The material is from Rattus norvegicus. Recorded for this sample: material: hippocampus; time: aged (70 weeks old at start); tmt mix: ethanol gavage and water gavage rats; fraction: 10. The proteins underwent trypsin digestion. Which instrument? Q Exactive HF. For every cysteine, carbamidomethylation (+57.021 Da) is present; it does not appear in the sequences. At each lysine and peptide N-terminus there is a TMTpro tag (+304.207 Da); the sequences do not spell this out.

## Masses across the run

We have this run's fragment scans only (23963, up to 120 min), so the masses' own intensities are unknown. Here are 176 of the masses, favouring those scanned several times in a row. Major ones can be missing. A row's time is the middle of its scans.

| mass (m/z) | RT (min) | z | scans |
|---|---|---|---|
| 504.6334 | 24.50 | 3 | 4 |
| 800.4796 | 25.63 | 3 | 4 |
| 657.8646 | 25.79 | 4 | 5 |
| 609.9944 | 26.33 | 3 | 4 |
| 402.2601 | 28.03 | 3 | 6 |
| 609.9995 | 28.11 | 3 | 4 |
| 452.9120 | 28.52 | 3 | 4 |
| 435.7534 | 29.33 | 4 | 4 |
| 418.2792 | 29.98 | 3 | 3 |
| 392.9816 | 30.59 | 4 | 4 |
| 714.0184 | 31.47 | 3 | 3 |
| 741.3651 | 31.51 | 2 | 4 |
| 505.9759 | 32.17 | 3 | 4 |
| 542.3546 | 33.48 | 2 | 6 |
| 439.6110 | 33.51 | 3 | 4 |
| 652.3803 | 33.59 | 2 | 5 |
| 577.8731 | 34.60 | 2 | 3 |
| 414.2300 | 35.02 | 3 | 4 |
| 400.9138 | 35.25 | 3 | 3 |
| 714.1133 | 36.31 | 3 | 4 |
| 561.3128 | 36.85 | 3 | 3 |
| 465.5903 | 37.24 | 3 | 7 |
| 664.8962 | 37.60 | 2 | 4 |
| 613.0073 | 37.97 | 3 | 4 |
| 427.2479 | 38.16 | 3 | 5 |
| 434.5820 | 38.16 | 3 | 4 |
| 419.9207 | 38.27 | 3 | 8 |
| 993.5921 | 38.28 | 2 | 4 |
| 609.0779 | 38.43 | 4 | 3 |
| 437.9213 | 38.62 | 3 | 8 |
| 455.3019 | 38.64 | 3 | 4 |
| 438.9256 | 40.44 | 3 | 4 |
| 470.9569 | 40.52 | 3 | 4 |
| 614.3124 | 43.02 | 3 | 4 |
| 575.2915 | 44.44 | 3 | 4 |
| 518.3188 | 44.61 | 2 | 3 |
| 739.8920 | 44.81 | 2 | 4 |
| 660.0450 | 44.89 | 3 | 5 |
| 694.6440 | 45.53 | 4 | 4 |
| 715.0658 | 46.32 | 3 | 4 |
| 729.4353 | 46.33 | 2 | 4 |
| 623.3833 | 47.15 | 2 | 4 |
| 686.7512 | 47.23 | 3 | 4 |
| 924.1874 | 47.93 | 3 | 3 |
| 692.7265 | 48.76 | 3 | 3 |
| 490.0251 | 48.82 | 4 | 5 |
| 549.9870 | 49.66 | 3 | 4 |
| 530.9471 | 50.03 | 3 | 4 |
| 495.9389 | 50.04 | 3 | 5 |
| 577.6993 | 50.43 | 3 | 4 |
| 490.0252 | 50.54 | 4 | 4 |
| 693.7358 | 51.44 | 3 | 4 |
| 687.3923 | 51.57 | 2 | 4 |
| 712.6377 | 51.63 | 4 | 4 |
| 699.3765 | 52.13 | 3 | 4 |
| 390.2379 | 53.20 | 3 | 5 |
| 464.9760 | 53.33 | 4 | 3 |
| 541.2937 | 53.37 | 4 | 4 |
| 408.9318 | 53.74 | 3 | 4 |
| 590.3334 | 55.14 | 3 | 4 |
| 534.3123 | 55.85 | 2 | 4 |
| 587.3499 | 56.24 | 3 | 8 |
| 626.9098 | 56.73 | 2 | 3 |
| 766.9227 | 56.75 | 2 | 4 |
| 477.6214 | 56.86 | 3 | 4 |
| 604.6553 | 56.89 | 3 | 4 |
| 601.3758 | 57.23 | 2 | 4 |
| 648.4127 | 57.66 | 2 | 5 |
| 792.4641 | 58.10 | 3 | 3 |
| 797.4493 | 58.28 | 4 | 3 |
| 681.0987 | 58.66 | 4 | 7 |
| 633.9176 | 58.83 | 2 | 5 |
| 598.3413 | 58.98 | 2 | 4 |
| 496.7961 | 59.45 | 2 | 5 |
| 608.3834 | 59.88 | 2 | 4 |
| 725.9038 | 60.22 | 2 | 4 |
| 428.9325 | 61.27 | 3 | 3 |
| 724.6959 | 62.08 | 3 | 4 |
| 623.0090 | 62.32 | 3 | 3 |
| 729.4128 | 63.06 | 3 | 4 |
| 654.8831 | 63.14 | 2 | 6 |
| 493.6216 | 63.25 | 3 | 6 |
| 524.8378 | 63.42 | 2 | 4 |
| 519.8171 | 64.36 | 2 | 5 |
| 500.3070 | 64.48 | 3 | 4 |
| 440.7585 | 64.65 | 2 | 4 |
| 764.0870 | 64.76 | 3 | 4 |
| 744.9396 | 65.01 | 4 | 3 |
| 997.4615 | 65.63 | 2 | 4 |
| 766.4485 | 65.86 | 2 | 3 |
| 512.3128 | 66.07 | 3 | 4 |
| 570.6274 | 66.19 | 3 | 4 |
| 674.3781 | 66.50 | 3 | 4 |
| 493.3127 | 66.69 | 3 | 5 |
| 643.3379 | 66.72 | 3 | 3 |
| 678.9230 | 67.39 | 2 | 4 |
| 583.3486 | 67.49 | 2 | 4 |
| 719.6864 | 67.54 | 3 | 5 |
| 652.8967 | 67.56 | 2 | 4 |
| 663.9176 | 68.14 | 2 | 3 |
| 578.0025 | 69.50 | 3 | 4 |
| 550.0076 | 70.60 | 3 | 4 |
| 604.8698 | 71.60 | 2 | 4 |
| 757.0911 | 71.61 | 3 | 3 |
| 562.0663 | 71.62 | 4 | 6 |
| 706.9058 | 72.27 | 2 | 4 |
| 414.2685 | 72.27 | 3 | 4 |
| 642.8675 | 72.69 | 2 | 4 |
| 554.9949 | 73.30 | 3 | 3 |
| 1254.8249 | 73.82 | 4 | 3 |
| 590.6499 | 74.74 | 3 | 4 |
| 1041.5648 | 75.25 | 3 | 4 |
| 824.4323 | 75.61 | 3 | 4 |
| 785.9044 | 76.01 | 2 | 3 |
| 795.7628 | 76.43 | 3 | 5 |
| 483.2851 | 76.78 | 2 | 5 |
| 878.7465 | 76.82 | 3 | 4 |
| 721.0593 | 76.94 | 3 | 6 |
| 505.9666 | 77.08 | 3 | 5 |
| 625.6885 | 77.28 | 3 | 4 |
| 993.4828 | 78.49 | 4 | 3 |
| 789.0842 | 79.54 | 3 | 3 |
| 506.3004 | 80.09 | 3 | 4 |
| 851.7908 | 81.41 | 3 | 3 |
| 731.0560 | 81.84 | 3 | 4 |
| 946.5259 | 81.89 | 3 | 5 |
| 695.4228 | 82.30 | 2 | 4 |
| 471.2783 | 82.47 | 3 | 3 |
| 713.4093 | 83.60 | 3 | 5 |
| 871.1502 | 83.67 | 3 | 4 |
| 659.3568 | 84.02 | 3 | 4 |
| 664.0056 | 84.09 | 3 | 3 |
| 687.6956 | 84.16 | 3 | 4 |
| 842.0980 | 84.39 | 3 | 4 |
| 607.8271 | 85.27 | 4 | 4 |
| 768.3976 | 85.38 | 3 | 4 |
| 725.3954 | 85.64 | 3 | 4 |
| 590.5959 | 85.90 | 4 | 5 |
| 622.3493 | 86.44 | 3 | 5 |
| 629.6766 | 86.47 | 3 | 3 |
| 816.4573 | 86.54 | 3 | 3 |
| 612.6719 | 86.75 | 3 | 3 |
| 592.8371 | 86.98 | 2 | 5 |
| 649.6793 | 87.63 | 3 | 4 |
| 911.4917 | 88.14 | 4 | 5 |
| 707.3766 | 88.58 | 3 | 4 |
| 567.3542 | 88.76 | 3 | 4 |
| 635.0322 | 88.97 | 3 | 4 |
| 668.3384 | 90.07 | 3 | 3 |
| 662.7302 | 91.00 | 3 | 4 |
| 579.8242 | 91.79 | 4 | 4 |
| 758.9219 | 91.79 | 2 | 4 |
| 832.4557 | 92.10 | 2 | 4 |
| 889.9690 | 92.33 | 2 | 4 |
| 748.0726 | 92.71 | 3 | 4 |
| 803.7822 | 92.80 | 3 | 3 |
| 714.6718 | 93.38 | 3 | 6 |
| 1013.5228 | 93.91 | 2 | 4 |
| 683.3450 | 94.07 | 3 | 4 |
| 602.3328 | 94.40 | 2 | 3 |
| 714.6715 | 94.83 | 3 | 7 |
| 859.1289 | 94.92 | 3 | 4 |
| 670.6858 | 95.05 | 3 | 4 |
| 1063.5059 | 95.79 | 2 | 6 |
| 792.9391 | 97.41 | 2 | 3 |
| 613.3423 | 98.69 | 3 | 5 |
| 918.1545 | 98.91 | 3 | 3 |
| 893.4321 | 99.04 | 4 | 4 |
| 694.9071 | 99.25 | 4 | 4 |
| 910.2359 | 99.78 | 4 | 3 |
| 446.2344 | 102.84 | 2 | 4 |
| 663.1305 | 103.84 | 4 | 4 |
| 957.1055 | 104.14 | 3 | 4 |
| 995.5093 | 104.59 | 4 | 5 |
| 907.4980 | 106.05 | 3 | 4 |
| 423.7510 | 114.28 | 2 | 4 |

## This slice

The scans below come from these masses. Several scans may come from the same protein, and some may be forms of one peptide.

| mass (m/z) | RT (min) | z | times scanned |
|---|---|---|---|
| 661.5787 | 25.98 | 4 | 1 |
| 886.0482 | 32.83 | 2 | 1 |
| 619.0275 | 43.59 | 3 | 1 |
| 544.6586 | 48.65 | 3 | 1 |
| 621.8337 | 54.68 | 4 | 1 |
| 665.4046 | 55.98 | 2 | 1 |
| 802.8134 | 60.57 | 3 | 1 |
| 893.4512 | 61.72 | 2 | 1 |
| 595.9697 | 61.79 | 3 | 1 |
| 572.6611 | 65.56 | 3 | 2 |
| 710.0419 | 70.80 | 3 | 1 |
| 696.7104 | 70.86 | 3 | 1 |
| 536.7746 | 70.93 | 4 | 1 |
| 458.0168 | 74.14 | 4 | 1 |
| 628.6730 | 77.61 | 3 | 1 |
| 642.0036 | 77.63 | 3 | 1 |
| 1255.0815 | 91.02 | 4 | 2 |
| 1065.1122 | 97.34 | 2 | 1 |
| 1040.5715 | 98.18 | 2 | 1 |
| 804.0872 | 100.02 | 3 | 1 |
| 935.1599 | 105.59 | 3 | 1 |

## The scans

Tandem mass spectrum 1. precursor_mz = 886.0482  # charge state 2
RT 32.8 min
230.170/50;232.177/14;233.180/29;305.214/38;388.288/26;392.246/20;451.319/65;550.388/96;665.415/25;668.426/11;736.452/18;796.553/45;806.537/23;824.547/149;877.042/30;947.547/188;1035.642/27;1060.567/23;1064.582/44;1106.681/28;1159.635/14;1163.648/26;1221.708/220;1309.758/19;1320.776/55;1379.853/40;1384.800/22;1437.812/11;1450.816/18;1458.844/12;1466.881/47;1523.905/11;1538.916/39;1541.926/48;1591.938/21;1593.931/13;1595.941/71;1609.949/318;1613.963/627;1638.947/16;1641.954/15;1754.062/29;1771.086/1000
Peak identities: 451.319: y1 +K, 550.388: y2 +V, 665.415: y3 +D, 736.452: y4 +A, 947.547: y6 +PN, 1379.853: y7 +K, 392.246: b1 +S, 824.547: b2 +K, 1035.642: b4 +PN, 1106.681: b5 +A, 1221.708: b6 +D, 1320.776: b7 +V, 806.537: b2-H2O, 796.553: a2, 877.042: precursor-H2O²⁺, 1771.086: precursor, 305.214: tag ion
Assignment: SKPNADVK (0.99)
From: RCG40012, isoform CRA_a (Pgm2l1, A6I6M0)

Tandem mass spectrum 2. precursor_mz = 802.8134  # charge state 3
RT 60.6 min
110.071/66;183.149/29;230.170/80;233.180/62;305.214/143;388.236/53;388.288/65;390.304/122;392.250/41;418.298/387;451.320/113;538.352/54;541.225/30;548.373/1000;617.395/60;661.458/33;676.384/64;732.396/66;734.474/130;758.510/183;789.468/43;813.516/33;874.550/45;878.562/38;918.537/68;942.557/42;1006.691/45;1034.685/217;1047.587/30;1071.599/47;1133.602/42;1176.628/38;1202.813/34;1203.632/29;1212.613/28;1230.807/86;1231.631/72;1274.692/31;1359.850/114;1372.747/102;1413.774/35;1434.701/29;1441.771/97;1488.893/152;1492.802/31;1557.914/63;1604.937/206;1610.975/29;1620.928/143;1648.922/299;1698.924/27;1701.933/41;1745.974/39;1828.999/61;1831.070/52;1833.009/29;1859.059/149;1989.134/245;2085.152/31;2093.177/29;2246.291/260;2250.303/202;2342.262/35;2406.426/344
Peak identities: 451.320: y1 +K, 548.373: y2 +P, 661.458: y3 +I, 758.510: y4 +P, 918.537: y5 +C, 1047.587: y6 +E, 1176.628: y7 +E, 1372.747: y9 +PV, 1989.134: y12 +PSK, 418.298: b1 +L, 1034.685: b4 +PSK, 1230.807: b6 +PV, 1359.850: b7 +E, 1488.893: b8 +E, 1648.922: b9 +C, 1745.974: b10 +P, 1859.059: b11 +I, 390.304: a1, 1006.691: a4, 1202.813: a6, 1620.928: a9, 1831.070: a11, 2406.426: precursor, 617.395: int PSK, 813.516: int PSKPV, 942.557: int PSKPVE, 305.214: tag ion
Assignment: LPSKPVEECPIPK (0.99)
From: SMCR8-C9orf72 complex subunit (Smcr8, D3ZJR6)

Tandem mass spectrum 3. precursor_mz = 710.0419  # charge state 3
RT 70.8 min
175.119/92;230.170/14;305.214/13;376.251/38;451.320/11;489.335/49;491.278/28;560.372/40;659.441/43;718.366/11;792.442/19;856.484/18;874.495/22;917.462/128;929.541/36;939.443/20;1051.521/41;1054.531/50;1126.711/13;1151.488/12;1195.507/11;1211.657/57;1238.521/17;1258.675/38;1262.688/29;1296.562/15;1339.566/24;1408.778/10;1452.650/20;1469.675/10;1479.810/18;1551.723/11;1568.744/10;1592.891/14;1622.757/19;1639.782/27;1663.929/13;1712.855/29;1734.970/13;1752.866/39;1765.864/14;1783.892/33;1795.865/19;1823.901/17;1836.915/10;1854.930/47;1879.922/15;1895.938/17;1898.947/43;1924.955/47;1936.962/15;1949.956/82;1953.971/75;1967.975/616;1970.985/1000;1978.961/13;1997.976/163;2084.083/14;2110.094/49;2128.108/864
Peak identities: 175.119: y1 +R, 718.366: y7, 917.462: y9 +AQ, 1469.675: y15, 1568.744: y16 +V, 1639.782: y17 +A, 1752.866: y18 +I, 376.251: b1 +A, 489.335: b2 +I, 560.372: b3 +A, 659.441: b4 +V, 1211.657: b10, 1712.855: b15, 1783.892: b16 +A, 1854.930: b17 +A, 1151.488: y12-NH3, 1238.521: y13-NH3, 1339.566: y14-NH3, 1452.650: y15-NH3, 1551.723: y16-NH3, 1622.757: y17-NH3, 1836.915: b17-H2O, 1936.962: b18-NH3, 2128.108: precursor, 305.214: tag ion
Assignment: AIAVLTSGGDAQGMNAAVR + a sodium ion in place of a proton (+21.982 Da) (site open) (0.90)
From: a variant or close relative of ATP-dependent 6-phosphofructokinase, muscle type (Pfkm, P47858)

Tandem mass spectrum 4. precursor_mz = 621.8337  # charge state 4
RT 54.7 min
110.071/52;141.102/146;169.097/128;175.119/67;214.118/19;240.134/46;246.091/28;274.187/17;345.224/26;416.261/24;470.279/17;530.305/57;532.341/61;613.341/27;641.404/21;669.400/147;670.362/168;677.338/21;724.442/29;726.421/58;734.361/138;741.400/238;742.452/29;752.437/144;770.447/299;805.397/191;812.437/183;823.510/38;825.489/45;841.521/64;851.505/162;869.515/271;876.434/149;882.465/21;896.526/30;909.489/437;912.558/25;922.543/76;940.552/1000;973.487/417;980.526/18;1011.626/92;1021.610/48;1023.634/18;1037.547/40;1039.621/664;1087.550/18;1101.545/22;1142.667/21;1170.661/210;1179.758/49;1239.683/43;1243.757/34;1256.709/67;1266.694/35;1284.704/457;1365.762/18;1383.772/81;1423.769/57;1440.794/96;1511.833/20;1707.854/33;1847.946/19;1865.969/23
Peak identities: 175.119: y1 +R, 274.187: y2 +V, 345.224: y3 +A, 416.261: y4 +A, 530.305: y5 +N, 677.338: y6 +M(ox), 734.361: y7 +G, 805.397: y8 +A, 876.434: y9 +A, 973.487: y10 +P, 1101.545: y12 +GA, 532.341: b3 +GGL, 669.400: b4 +H, 770.447: b5 +T, 869.515: b6 +V, 940.552: b7 +A, 1039.621: b8 +V, 1170.661: b9 +M, 1284.704: b10 +N, 1383.772: b11 +V, 1440.794: b12 +G, 1511.833: b13 +A, 613.341: y6-CH4SO, 670.362: y7-CH4SO, 741.400: y8-CH4SO, 812.437: y9-CH4SO, 909.489: y10-CH4SO, 980.526: y11-CH4SO, 1037.547: y12-CH4SO, 752.437: b5-H2O, 851.505: b6-H2O, 922.543: b7-H2O, 1021.610: b8-H2O, 1266.694: b10-H2O, 1365.762: b11-H2O, 1423.769: b12-NH3, 641.404: a4, 742.452: a5, 841.521: a6, 912.558: a7, 1011.626: a8, 1142.667: a9, 1256.709: a10, 141.102: int AP-CO, 169.097: int AP, 214.118: int NV, 240.134: int APA, 246.091: int MN, 110.071: Imm-H
Assignment: GGLHTVAVMNVGAPAAGM(ox)NAAVR (0.99)
From: ATP-dependent 6-phosphofructokinase, muscle type (Pfkm, P47858)

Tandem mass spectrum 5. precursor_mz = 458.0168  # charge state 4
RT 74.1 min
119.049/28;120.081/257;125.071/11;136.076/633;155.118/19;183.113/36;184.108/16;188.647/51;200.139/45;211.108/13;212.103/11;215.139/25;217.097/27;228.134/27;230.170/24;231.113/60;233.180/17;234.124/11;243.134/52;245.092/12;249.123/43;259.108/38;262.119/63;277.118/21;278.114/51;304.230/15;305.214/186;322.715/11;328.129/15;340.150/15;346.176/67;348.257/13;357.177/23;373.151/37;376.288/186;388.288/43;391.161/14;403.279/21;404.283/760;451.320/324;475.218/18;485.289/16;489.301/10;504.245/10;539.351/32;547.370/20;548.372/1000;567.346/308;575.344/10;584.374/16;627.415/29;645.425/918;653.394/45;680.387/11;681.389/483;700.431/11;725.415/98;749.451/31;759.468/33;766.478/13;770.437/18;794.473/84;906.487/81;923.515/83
Peak identities: 451.320: y1 +K, 548.372: y2 +P, 645.425: y3 +P, 759.468: y4 +N, 404.283: b1 +V, 567.346: b2 +Y, 681.389: b3 +N, 794.473: b4 +I, 923.515: b5 +E, 627.415: y3-H2O, 906.487: b5-NH3, 376.288: a1, 539.351: a2, 653.394: a3, 766.478: a4, 184.108: int NP-CO, 200.139: int NI-CO, 212.103: int NP, 215.139: int IE-CO, 228.134: int NI, 234.124: int FN-CO, 243.134: int IE, 249.123: int EF-CO, 259.108: int EF-H2O, 262.119: int FN, 277.118: int EF, 278.114: int YN, 357.177: int NIE, 373.151: int EFN-H2O, 391.161: int EFN, 504.245: int NIEF, 120.081: Imm-F, 136.076: Imm-Y, 305.214: tag ion
Assignment: VYNIEFNPPK (0.99)
From: GTP:AMP phosphotransferase AK3, mitochondrial (Ak3, P29411)

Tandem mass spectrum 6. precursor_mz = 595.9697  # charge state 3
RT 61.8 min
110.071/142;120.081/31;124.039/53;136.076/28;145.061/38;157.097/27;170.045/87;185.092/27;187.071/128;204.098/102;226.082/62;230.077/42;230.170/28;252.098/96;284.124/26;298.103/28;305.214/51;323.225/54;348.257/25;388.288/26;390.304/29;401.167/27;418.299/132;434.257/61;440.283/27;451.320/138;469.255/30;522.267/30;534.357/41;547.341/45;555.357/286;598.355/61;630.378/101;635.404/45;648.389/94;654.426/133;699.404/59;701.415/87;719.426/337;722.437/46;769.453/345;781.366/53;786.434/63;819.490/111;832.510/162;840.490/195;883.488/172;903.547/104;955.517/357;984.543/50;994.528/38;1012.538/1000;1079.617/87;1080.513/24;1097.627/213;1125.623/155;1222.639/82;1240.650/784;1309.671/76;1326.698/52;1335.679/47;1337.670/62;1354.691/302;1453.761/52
Peak identities: 204.098: y2 +NA, 418.299: b1 +I, 555.357: b2 +H, 654.426: b3 +V, 769.453: b4 +D, 840.490: b5 +A, 955.517: b6 +N(deam), 1012.538: b7 +G, 1125.623: b8 +I, 1240.650: b9 +D, 1354.691: b10 +N, 1453.761: b11 +V, 187.071: y2-NH3, 469.255: b6-H2O²⁺, 994.528: b7-H2O, 1222.639: b9-H2O, 1337.670: b10-NH3, 390.304: a1, 984.543: a7, 1097.627: a8, 1326.698: a10, 230.077: int DN, 401.167: int VDAN(deam), 110.071: Imm-H, 305.214: tag ion
Assignment: IHVDAN(deam)GIDNVENA (0.99)
From: Glycerophosphocholine phosphodiesterase GPCPD1 (Gpcpd1, Q80VJ4)

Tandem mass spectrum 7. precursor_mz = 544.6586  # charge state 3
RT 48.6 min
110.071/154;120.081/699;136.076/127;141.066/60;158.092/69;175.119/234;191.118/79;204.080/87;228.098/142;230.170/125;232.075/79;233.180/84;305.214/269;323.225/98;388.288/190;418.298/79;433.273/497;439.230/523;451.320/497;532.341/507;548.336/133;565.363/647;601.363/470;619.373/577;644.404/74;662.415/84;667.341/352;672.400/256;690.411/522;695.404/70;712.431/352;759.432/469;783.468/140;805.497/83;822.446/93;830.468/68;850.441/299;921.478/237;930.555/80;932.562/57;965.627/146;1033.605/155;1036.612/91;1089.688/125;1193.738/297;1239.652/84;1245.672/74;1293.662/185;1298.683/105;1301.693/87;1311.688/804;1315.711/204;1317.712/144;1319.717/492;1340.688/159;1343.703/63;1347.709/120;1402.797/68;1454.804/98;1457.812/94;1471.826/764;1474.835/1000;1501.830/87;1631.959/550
Peak identities: 175.119: y1 +R, 439.230: y3 +YT, 667.341: y5 +LD, 418.298: b1 +L, 965.627: b3 +KD, 1193.738: b5 +LD, 158.092: y1-NH3, 1631.959: precursor, 136.076: Imm-Y, 305.214: tag ion
Assignment: LKDLDYTR (0.90)
From: SMCR8-C9orf72 complex subunit (Smcr8, D3ZJR6)

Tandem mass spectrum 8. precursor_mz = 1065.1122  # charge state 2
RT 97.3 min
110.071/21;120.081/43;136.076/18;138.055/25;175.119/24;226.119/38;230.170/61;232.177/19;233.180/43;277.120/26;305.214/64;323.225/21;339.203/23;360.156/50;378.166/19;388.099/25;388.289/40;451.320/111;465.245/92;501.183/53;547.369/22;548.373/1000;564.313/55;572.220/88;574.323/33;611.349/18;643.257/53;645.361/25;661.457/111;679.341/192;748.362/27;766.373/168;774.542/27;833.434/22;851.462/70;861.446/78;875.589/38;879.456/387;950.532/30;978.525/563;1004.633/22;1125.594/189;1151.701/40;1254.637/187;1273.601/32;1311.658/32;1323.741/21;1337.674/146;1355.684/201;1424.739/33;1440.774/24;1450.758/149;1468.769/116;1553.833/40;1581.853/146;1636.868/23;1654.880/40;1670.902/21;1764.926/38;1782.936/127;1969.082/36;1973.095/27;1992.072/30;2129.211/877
Peak identities: 451.320: y1 +K, 548.373: y2 +P, 661.457: y3 +I, 774.542: y4 +L, 875.589: y5 +T, 1004.633: y6 +E, 1151.701: y7 +F, 465.245: b1 +C, 564.313: b2 +V, 679.341: b3 +D, 766.373: b4 +S, 879.456: b5 +L, 978.525: b6 +V, 1125.594: b7 +F, 1254.637: b8 +E, 1355.684: b9 +T, 1468.769: b10 +L, 1581.853: b11 +I, 748.362: b4-H2O, 861.446: b5-H2O, 1337.674: b9-H2O, 1450.758: b10-H2O, 851.462: a5, 950.532: a6, 1440.774: a10, 2129.211: precursor, 277.120: int FE, 360.156: int FET-H2O, 378.166: int FET, 120.081: Imm-F, 305.214: tag ion
Assignment: CVDSLVFETLIPK (0.99)
From: Neuron navigator 1 (Nav1, D4A5I4)

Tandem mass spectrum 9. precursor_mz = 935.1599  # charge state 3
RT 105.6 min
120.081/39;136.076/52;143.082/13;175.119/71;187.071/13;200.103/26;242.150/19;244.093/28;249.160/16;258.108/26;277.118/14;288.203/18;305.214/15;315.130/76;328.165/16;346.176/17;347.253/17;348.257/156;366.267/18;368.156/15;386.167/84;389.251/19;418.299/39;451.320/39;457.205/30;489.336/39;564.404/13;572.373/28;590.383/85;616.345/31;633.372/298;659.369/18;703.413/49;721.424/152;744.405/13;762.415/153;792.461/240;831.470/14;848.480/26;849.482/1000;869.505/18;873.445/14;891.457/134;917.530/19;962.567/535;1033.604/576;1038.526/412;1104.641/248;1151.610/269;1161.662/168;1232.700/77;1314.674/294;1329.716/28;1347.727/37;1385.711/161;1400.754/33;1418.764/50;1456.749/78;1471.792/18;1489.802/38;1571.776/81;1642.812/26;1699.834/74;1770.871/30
Peak identities: 175.119: y1 +R, 288.203: y2 +I, 389.251: y3 +T, 633.372: y5 +PF, 762.415: y6 +E, 891.457: y7 +E, 1038.526: y8 +F, 1151.610: y9 +I, 1314.674: y10 +Y, 1385.711: y11 +A, 1456.749: y12 +A, 1571.776: y13 +D, 1642.812: y14 +A, 1699.834: y15 +G, 1770.871: y16 +A, 418.299: b1 +L, 489.336: b2 +A, 590.383: b3 +T, 721.424: b4 +M, 792.461: b5 +A, 849.482: b6 +G, 962.567: b7 +L, 1033.604: b8 +A, 1104.641: b9 +A, 1161.662: b10 +G, 1232.700: b11 +A, 1347.727: b12 +D, 1418.764: b13 +A, 1489.802: b14 +A, 616.345: y5-NH3, 744.405: y6-H2O, 873.445: y7-H2O, 572.373: b3-H2O, 703.413: b4-H2O, 831.470: b6-H2O, 1329.716: b12-H2O, 1400.754: b13-H2O, 1471.792: b14-H2O, 143.082: int AA, 187.071: int AD, 200.103: int AAG, 242.150: int AGL, 244.093: int GAD, 258.108: int ADA, 277.118: int FE, 315.130: int AGAD, 328.165: int PFT-H2O, 346.176: int PFT, 120.081: Imm-F, 136.076: Imm-Y, 305.214: tag ion
Assignment: LATMAGLAAGADAAYIFEEPFTIR (0.99)
From: ATP-dependent 6-phosphofructokinase, muscle type (Pfkm, P47858)

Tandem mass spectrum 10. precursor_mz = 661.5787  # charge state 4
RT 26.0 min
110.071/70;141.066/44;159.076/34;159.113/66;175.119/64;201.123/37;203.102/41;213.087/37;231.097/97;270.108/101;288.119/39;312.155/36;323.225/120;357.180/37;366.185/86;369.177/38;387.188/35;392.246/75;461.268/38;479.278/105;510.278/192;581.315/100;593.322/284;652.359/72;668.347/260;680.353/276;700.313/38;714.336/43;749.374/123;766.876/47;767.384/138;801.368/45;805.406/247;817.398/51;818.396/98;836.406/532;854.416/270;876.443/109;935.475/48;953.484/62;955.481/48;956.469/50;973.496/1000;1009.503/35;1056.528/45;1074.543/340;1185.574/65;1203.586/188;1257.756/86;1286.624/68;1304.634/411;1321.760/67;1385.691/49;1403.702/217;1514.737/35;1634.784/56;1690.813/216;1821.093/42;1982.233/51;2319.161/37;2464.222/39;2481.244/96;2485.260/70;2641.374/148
Peak identities: 175.119: y1 +R, 510.278: y4 +PHT, 581.315: y5 +A, 668.347: y6 +S, 805.406: y7 +H, 876.443: y8 +A, 973.496: y9 +P, 1074.543: y10 +T, 1203.586: y11 +E, 1304.634: y12 +T, 1403.702: y13 +V, 766.876: y14²⁺ +E, 817.398: y15²⁺ +T, 1690.813: y16 +G, 392.246: b1 +S, 479.278: b2 +S, 593.322: b3 +N, 680.353: b4 +S, 767.384: b5 +S, 854.416: b6 +S, 953.484: b7 +V, 955.481: y9-H2O, 956.469: y9-NH3, 1056.528: y10-H2O, 1185.574: y11-H2O, 1286.624: y12-H2O, 1385.691: y13-H2O, 1514.737: y14-H2O, 461.268: b2-H2O, 749.374: b5-H2O, 836.406: b6-H2O, 935.475: b7-H2O, 652.359: a4, 141.066: int GT-H2O, 159.076: int GT, 201.123: int VT, 203.102: int TE-CO, 213.087: int TE-H2O, 231.097: int TE, 270.108: int GTE-H2O, 288.119: int GTE, 387.188: int VGTE, 110.071: Imm-H
Assignment: SSNSSSVGTEVTETPAHSAPHTR (0.99)
From: Neuron navigator 1 (Nav1, D4A5I4)

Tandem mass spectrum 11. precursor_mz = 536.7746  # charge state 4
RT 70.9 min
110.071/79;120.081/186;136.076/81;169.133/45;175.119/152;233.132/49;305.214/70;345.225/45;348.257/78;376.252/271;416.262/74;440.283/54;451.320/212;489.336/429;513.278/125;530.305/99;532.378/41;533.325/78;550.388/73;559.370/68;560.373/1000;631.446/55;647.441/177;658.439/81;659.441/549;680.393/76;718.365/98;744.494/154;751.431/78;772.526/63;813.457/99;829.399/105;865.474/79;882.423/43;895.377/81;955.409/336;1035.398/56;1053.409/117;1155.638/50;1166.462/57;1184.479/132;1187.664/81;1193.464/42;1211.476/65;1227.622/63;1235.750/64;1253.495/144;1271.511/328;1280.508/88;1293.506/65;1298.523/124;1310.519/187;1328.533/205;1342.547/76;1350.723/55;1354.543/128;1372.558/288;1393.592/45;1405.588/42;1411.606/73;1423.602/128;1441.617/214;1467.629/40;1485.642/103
Relative to scan 3, the neutral mass is about 15.97 Da heavier. Shared peaks include that scan's b1, b2, b3, b4, y1 and y7. Moved by the same mass: scan 3's b10 to 1227.622, y15 to 1485.642.
Peak identities: 175.119: y1 +R, 345.225: y3 +AV, 416.262: y4 +A, 530.305: y5 +N, 718.365: y7 +GM, 1184.479: y12, 1271.511: y13 +S, 1372.558: y14 +T, 1485.642: y15 +L, 376.252: b1 +A, 489.336: b2 +I, 560.373: b3 +A, 659.441: b4 +V, 772.526: b5 +L, 1227.622: b10, 513.278: y5-NH3, 829.399: y8-NH3, 1053.409: y10-NH3, 1166.462: y12-H2O, 1253.495: y13-H2O, 1354.543: y14-H2O, 1467.629: y15-H2O, 348.257: a1, 532.378: a3, 631.446: a4, 305.214: tag ion
Assignment: AIAVLTSGGDAQGMNAAVR, carrying a calcium ion in place of two protons (+37.947 Da) at an undetermined site (0.90)
From: a variant or close relative of ATP-dependent 6-phosphofructokinase, muscle type (Pfkm, P47858)

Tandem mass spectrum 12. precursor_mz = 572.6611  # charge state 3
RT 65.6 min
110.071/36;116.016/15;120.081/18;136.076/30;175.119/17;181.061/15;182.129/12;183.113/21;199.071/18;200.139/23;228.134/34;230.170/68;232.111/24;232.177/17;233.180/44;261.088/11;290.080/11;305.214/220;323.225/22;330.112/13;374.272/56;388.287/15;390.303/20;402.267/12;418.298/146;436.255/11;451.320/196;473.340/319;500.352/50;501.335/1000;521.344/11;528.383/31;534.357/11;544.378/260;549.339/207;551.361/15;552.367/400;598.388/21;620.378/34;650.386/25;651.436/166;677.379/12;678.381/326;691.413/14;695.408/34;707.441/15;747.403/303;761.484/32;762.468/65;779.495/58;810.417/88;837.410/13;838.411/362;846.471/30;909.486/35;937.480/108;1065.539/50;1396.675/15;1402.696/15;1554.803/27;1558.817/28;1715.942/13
Peak identities: 451.320: y1 +K, 552.367: y2 +T, 651.436: y3 +V, 779.495: y4 +Q, 418.298: b1 +L, 549.339: b2 +M, 678.381: b3 +E, 838.411: b4 +C, 937.480: b5 +V, 1065.539: b6 +Q, 534.357: y2-H2O, 761.484: y4-H2O, 762.468: y4-NH3, 390.303: a1, 521.344: a2, 650.386: a3, 810.417: a4, 909.486: a5, 200.139: int VQ-CO, 228.134: int VQ, 261.088: int ME, 290.080: int EC, 305.214: tag ion
Assignment: LMECVQVTK (0.99)
From: ATP-dependent 6-phosphofructokinase, muscle type (Pfkm, P47858) (or a close relative)

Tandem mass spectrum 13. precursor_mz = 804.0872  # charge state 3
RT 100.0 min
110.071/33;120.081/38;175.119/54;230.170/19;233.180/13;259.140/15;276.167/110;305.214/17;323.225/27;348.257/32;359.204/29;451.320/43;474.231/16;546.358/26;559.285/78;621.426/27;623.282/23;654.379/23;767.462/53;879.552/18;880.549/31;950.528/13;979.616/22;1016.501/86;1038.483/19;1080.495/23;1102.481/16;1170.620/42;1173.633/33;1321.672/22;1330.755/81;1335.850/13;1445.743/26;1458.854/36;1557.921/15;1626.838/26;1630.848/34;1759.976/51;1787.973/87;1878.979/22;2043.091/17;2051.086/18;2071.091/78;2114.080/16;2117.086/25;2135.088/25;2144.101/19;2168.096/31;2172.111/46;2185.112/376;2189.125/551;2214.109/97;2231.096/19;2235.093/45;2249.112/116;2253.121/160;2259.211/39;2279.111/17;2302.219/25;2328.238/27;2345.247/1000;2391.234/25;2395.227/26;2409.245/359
Peak identities: 175.119: y1 +R, 276.167: y2 +T, 623.282: y5 +M(ox)AE, 1080.495: y10, 654.379: b3 +YSV, 767.462: b4 +L, 880.549: b5 +L, 979.616: b6 +V, 1330.755: b9 +LTD(na), 1787.973: b14, 2135.088: b17 +M(ox)AE, 259.140: y2-NH3, 559.285: y5-CH4SO, 1016.501: y10-CH4SO, 1878.979: y18-CH4SO, 2071.091: b17-CH4SO, 2117.086: b17-H2O, 1759.976: a14, 305.214: tag ion
Assignment: YSVLLVLTDGVVSDM(ox)AETR + a sodium ion in place of a proton (+21.982 Da) (site open) (0.40)
From: Copine-6 (Cpne6, A6KH05), if the peptide is right

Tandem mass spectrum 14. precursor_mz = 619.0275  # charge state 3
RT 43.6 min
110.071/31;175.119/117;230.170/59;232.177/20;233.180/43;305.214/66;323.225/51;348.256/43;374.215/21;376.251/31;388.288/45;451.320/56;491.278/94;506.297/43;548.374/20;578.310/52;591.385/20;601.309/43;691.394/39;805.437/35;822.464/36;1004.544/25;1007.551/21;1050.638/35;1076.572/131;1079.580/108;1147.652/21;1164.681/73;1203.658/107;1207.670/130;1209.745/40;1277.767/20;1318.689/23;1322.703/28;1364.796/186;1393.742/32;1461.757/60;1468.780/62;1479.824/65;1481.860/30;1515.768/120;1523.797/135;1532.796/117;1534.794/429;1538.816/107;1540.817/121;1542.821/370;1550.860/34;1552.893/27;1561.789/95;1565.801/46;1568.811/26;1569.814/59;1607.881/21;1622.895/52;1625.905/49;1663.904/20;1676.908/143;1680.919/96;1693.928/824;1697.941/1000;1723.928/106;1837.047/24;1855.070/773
Peak identities: 175.119: y1 +R, 374.215: y3 +AQ, 1050.638: y6 +KPF, 1164.681: y7 +N, 1277.767: y8 +I, 1364.796: y9 +S, 1479.824: y10 +D, 376.251: b1 +A, 491.278: b2 +D, 578.310: b3 +S, 691.394: b4 +I, 805.437: b5 +N, 1481.860: b8 +KPF, 1552.893: b9 +A, 601.309: y5-NH3, 1147.652: y7-NH3, 348.256: a1, 1855.070: precursor, 305.214: tag ion
Assignment: ADSINKPFAQR (0.90)
From: Sphingomyelin phosphodiesterase 4 (Smpd4, A0A8I6B4V4)

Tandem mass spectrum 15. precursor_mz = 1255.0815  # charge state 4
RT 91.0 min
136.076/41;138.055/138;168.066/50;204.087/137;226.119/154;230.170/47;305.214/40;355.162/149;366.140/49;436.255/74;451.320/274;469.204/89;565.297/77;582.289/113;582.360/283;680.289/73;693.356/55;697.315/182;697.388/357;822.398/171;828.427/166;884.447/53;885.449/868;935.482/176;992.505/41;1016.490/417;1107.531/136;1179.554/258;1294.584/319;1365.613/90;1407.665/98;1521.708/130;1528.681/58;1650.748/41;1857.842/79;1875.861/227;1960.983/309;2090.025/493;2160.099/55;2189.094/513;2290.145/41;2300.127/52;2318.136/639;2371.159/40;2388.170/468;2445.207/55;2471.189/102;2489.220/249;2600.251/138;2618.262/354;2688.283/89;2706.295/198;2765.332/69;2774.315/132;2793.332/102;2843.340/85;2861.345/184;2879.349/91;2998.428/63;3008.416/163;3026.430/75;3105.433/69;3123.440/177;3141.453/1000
Peak identities: 451.320: y1 +K, 582.360: y2 +M, 697.388: y3 +D, 828.427: y4 +M, 885.449: y5 +G, 1016.490: y6 +M, 1179.554: y7 +Y, 1294.584: y8 +D, 1407.665: y9 +L, 1521.708: y10 +N, 1650.748: y11 +E, 1875.861: y13 +PQ, 436.255: b1 +M, 565.297: b2 +E, 693.356: b3 +Q, 822.398: b4 +E, 935.482: b5 +L, 992.505: b6 +G, 1107.531: b7 +D, 1365.613: b9 +EE, 1528.681: b10 +Y, 1960.983: b11 +K, 2090.025: b12 +E, 2189.094: b13 +V, 2318.136: b14 +E, 2706.295: b18, 2793.332: b19 +S, 1857.842: y13-H2O, 2300.127: b14-H2O, 2371.159: b15-H2O, 2688.283: b18-H2O, 2290.145: a14, 2765.332: a19, 226.119: int PQ, 355.162: int PQE, 469.204: int PQEN, 582.289: int PQENL, 697.315: int PQENLD, 136.076: Imm-Y, 305.214: tag ion
Assignment: MEQELGDEEYKEVEATESSSFDPQENLDYMGMDMK (0.99)
From: SMCR8-C9orf72 complex subunit (Smcr8, D3ZJR6)

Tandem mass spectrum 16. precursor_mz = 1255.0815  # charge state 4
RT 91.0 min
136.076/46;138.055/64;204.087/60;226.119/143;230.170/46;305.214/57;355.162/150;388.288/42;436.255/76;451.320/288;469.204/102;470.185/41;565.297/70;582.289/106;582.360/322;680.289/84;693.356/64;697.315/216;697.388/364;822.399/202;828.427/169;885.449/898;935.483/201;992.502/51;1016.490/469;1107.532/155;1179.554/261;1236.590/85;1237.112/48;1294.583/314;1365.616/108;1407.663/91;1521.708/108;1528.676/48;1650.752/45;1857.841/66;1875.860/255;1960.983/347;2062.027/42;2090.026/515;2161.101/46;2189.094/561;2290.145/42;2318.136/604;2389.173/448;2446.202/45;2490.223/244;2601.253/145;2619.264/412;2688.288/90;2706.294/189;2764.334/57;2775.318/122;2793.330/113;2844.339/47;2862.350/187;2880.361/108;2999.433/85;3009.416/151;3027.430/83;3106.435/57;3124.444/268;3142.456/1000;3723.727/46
The same precursor as scan 15 and at about the same time. Shared peaks include that scan's y5, y6, y7, y8, y9, y10, y11 and y13.
Peak identities: 451.320: y1 +K, 582.360: y2 +M, 697.388: y3 +D, 828.427: y4 +M, 885.449: y5 +G, 1016.490: y6 +M, 1179.554: y7 +Y, 1294.583: y8 +D, 1407.663: y9 +L, 1521.708: y10 +N, 1650.752: y11 +E, 1875.860: y13 +PQ, 436.255: b1 +M, 565.297: b2 +E, 693.356: b3 +Q, 822.399: b4 +E, 935.483: b5 +L, 992.502: b6 +G, 1107.532: b7 +D, 1365.616: b9 +EE, 1528.676: b10 +Y, 1960.983: b11 +K, 2090.026: b12 +E, 2189.094: b13 +V, 2318.136: b14 +E, 2389.173: b15 +A, 2490.223: b16 +T, 2619.264: b17 +E, 2706.294: b18 +S, 2793.330: b19 +S, 2880.361: b20 +S, 3027.430: b21 +F, 3142.456: b22 +D, 3723.727: b27, 1857.841: y13-H2O, 1237.112: b16-NH3²⁺, 2601.253: b17-H2O, 2688.288: b18-H2O, 2775.318: b19-H2O, 2862.350: b20-H2O, 3009.416: b21-H2O, 3124.444: b22-H2O, 2062.027: a12, 2161.101: a13, 2290.145: a14, 2999.433: a21, 226.119: int PQ, 355.162: int PQE, 469.204: int PQEN, 470.185: int DPQE, 582.289: int PQENL, 697.315: int PQENLD, 136.076: Imm-Y, 305.214: tag ion
Assignment: MEQELGDEEYKEVEATESSSFDPQENLDYMGMDMK (0.99)
From: SMCR8-C9orf72 complex subunit (Smcr8, D3ZJR6)

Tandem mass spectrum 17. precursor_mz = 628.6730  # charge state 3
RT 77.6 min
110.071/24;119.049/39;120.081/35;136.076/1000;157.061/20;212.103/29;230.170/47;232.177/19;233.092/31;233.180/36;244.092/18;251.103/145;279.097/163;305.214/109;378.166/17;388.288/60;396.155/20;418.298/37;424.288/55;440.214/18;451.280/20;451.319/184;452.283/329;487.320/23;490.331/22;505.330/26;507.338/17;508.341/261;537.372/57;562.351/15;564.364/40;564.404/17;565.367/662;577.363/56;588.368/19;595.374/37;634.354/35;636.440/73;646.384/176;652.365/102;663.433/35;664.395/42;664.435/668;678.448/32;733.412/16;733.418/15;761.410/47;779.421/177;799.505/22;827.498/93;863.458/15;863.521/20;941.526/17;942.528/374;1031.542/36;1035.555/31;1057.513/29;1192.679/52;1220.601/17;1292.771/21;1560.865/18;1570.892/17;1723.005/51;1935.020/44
Peak identities: 451.319: y1 +K, 508.341: y2 +G, 595.374: y3 +S, 664.395: y4 +S(-h2o), 779.421: y5 +D, 1057.513: y7 +DY, 452.283: b1 +F, 565.367: b2 +L, 664.435: b3 +V, 827.498: b4 +Y, 942.528: b5 +D, 490.331: y2-H2O, 577.363: y3-H2O, 646.384: y4-H2O, 761.410: y5-H2O, 424.288: a1, 537.372: a2, 636.440: a3, 799.505: a4, 157.061: int S(-h2o)S, 251.103: int YD-CO, 279.097: int YD, 378.166: int VYD, 120.081: Imm-F, 136.076: Imm-Y, 305.214: tag ion
Assignment: FLVYDYDS(-h2o)SGK (0.70) / FLVYDYDSS(-h2o)GK (0.20)
Too few site-determining ions to place the modification firmly.
From: Copine-6 (Cpne6, A6KH05)

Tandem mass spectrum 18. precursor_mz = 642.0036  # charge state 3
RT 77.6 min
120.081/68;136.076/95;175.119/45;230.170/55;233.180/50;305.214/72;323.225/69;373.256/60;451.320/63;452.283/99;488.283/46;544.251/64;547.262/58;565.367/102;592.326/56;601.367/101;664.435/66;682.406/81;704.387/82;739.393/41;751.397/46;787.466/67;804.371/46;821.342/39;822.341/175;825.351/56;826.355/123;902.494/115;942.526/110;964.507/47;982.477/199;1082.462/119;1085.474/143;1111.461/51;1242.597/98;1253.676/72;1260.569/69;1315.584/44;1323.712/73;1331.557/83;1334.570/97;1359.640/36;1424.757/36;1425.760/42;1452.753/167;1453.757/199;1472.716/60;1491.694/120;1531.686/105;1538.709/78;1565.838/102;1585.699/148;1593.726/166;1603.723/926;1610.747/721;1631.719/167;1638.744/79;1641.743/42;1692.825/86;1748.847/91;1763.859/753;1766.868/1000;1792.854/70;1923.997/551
Peak identities: 451.320: y1 +K, 682.406: y4 +SSG, 982.477: y6 +YD(na), 1260.569: y8 +YD, 1359.640: y9 +V, 1472.716: y10 +L, 452.283: b1 +F, 565.367: b2 +L, 664.435: b3 +V, 942.526: b5 +YD, 1242.597: b7 +YD(na), 1923.997: precursor, 120.081: Imm-F, 136.076: Imm-Y, 305.214: tag ion
Assignment: FLVYDYDSSGK + a sodium ion in place of a proton (+21.982 Da) (site open) (0.40)
From: Copine-6 (Cpne6, A6KH05), if the peptide is right

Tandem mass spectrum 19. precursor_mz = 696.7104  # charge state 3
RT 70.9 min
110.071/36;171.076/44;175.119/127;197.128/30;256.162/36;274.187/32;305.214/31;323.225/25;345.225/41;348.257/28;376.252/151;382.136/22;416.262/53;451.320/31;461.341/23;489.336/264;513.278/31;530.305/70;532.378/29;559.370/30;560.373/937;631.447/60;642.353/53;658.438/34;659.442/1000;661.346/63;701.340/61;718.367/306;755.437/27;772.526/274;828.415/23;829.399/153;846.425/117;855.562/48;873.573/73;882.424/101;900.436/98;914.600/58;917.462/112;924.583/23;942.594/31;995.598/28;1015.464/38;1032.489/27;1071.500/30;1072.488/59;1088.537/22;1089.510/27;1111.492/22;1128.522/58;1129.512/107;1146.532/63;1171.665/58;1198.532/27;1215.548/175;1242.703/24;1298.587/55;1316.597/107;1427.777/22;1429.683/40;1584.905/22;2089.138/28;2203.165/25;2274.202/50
Compared with scan 3, the neutral mass is about 39.99 Da lighter. The peaks in common include that scan's b1, b2, b3, b4, y1, y7 and y9. Moved by the same mass: scan 3's b10 to 1171.665, y15 to 1429.683.
Peak identities: 175.119: y1 +R, 274.187: y2 +V, 345.225: y3 +A, 416.262: y4 +A, 530.305: y5 +N, 661.346: y6 +M, 718.367: y7 +G, 846.425: y8 +Q, 917.462: y9 +A, 1032.489: y10 +D, 1089.510: y11 +G, 1146.532: y12 +G, 1215.548: y13 +S(-h2o), 1316.597: y14 +T, 1429.683: y15 +L, 376.252: b1 +A, 489.336: b2 +I, 560.373: b3 +A, 659.442: b4 +V, 772.526: b5 +L, 873.573: b6 +T, 942.594: b7 +S(-h2o), 1171.665: b10 +GGD, 1242.703: b11 +A, 1427.777: b13 +QG, 513.278: y5-NH3, 701.340: y7-NH3, 829.399: y8-NH3, 900.436: y9-NH3, 1015.464: y10-NH3, 1071.500: y11-H2O, 1072.488: y11-NH3, 1128.522: y12-H2O, 1129.512: y12-NH3, 1198.532: y13-NH3, 1298.587: y14-H2O, 855.562: b6-H2O, 924.583: b7-H2O, 348.257: a1, 461.341: a2, 532.378: a3, 631.447: a4, 914.600: a7, 171.076: int TS(-h2o), 305.214: tag ion
Assignment: AIAVLTS(-h2o)GGDAQGMNAAVR (0.90)
From: a variant or close relative of ATP-dependent 6-phosphofructokinase, muscle type (Pfkm, P47858)

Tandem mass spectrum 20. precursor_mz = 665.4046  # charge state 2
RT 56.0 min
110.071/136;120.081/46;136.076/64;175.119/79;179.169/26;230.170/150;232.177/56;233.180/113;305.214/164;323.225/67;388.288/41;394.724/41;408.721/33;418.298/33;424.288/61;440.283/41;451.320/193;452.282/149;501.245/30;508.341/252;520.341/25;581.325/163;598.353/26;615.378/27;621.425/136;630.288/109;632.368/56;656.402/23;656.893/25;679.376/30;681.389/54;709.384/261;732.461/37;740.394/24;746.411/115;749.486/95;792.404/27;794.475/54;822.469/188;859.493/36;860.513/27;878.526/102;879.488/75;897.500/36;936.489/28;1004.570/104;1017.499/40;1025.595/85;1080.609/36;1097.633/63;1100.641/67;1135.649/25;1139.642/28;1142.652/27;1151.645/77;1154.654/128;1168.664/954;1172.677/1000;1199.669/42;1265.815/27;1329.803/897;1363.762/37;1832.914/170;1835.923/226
Peak identities: -
Assignment: no peptide assigned

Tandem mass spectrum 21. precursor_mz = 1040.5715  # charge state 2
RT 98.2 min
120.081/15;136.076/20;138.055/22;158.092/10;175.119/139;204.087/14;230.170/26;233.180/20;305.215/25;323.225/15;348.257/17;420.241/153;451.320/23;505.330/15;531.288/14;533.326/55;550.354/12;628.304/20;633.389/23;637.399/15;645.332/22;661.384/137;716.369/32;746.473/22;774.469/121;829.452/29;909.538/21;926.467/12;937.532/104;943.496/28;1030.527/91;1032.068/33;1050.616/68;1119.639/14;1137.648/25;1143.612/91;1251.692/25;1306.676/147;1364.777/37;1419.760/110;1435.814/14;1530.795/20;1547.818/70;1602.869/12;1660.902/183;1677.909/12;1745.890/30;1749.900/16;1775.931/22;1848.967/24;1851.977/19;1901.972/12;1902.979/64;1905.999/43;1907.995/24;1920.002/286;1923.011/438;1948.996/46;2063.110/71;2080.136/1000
Peak identities: 175.119: y1 +R, 531.288: y4 +QID, 645.332: y5 +N, 716.369: y6 +A, 829.452: y7 +L, 943.496: y8 +N, 1030.527: y9 +S, 1143.612: y10 +L, 1306.676: y11 +Y, 1419.760: y12 +L, 1547.818: y13 +Q, 1660.902: y14 +L, 420.241: b1 +D, 533.326: b2 +L, 661.384: b3 +Q, 774.469: b4 +L, 937.532: b5 +Y, 1050.616: b6 +L, 1137.648: b7 +S, 1251.692: b8 +N, 1364.777: b9 +L, 1435.814: b10 +A, 1677.909: b12 +NQ, 158.092: y1-NH3, 628.304: y5-NH3, 926.467: y8-NH3, 1530.795: y13-NH3, 1119.639: b7-H2O, 505.330: a2, 633.389: a3, 746.473: a4, 909.538: a5, 1032.068: precursor-NH3²⁺, 2080.136: precursor, 136.076: Imm-Y, 305.215: tag ion
Assignment: DLQLYLSNLANQIDR (0.99)
From: Neuron navigator 1 (Nav1, D4A5I4)

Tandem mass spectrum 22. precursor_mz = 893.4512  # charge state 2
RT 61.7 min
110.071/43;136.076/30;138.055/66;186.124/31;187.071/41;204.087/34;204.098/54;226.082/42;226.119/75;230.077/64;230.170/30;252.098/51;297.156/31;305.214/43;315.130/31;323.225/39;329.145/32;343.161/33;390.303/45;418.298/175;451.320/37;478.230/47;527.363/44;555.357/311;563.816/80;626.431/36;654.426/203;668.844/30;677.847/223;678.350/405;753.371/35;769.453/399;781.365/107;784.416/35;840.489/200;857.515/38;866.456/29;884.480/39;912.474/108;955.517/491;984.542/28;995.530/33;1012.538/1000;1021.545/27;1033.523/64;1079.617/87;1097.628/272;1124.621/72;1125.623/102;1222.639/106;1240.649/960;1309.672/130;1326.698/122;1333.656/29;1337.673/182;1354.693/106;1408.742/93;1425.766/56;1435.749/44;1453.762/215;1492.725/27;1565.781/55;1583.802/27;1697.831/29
Same neutral mass as scan 6, in a different charge state and at about the same time. The peaks in common include that scan's b5, b6, b7, b8, b9, b10, b11 and y2.
Peak identities: 204.098: y2 +NA, 418.298: b1 +I, 555.357: b2 +H, 654.426: b3 +V, 769.453: b4 +D, 840.489: b5 +A, 955.517: b6 +N(deam), 1012.538: b7 +G, 1125.623: b8 +I, 1240.649: b9 +D, 1354.693: b10 +N, 677.847: b10²⁺, 1453.762: b11 +V, 187.071: y2-NH3, 315.130: y3-H2O, 1222.639: b9-H2O, 1337.673: b10-NH3, 668.844: b10-H2O²⁺, 1435.749: b11-H2O, 1565.781: b12-NH3, 390.303: a1, 527.363: a2, 626.431: a3, 984.542: a7, 1097.628: a8, 1326.698: a10, 1425.766: a11, 230.077: int DN, 329.145: int DNV, 343.161: int IDN, 110.071: Imm-H, 305.214: tag ion
Assignment: IHVDAN(deam)GIDNVENA (0.99)
From: Glycerophosphocholine phosphodiesterase GPCPD1 (Gpcpd1, Q80VJ4)

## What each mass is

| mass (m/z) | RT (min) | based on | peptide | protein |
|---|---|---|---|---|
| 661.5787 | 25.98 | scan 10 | SSNSSSVGTEVTETPAHSAPHTR | Nav1 |
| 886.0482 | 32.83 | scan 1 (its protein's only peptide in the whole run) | SKPNADVK | Pgm2l1 (rests on one peptide) |
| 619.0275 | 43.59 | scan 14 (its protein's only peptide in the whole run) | ADSINKPFAQR | Smpd4 (rests on one peptide) |
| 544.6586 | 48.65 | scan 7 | LKDLDYTR | Smcr8 |
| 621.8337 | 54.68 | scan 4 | GGLHTVAVMNVGAPAAGM(ox)NAAVR | Pfkm |
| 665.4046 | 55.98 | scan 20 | unknown | - |
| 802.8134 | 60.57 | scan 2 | LPSKPVEECPIPK | Smcr8 |
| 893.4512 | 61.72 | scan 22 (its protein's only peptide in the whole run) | IHVDAN(deam)GIDNVENA | Gpcpd1 (rests on one peptide) |
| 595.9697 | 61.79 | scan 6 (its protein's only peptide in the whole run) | IHVDAN(deam)GIDNVENA | Gpcpd1 (rests on one peptide) |
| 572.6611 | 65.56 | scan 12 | LMECVQVTK | Pfkm (or a close relative) |
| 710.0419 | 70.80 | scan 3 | AIAVLTSGGDAQGMNAAVR + a sodium ion in place of a proton (+21.982 Da) (site open) | a variant or close relative of Pfkm |
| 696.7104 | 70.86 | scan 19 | AIAVLTS(-h2o)GGDAQGMNAAVR | a variant or close relative of Pfkm |
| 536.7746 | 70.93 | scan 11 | AIAVLTSGGDAQGMNAAVR, carrying a calcium ion in place of two protons (+37.947 Da) at an undetermined site | a variant or close relative of Pfkm |
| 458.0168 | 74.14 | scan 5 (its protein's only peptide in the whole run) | VYNIEFNPPK | Ak3 (rests on one peptide) |
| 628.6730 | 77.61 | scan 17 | FLVYDYDS(-h2o)SGK (site uncertain) | Cpne6 |
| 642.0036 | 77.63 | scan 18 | FLVYDYDSSGK with a sodium ion in place of a proton (+21.982 Da); the site is not settled (only a guess) | Cpne6, if the peptide is right |
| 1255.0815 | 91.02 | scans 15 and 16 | MEQELGDEEYKEVEATESSSFDPQENLDYMGMDMK | Smcr8 |
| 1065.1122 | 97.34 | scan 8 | CVDSLVFETLIPK | Nav1 |
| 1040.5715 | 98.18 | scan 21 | DLQLYLSNLANQIDR | Nav1 |
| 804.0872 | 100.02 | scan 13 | YSVLLVLTDGVVSDM(ox)AETR plus a sodium ion in place of a proton (+21.982 Da), site not determined (only a guess) | Cpne6, if the peptide is right |
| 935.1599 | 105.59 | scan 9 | LATMAGLAAGADAAYIFEEPFTIR | Pfkm |

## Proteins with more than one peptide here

- Scans 2, 7, 15 and 16: 3 peptides of SMCR8-C9orf72 complex subunit (Smcr8, D3ZJR6). These scans cover residues 199-206, 397-409 and 428-462 of its 935 residues.
- Scans 3, 4, 9, 11, 12 and 19: 4 peptides of ATP-dependent 6-phosphofructokinase, muscle type (Pfkm, P47858) or of its close relatives.
- Scans 8, 10 and 21: 3 peptides of Neuron navigator 1 (Nav1, D4A5I4). These scans cover residues 1545-1567, 1801-1813 and 1875-1889 of its 2152 residues.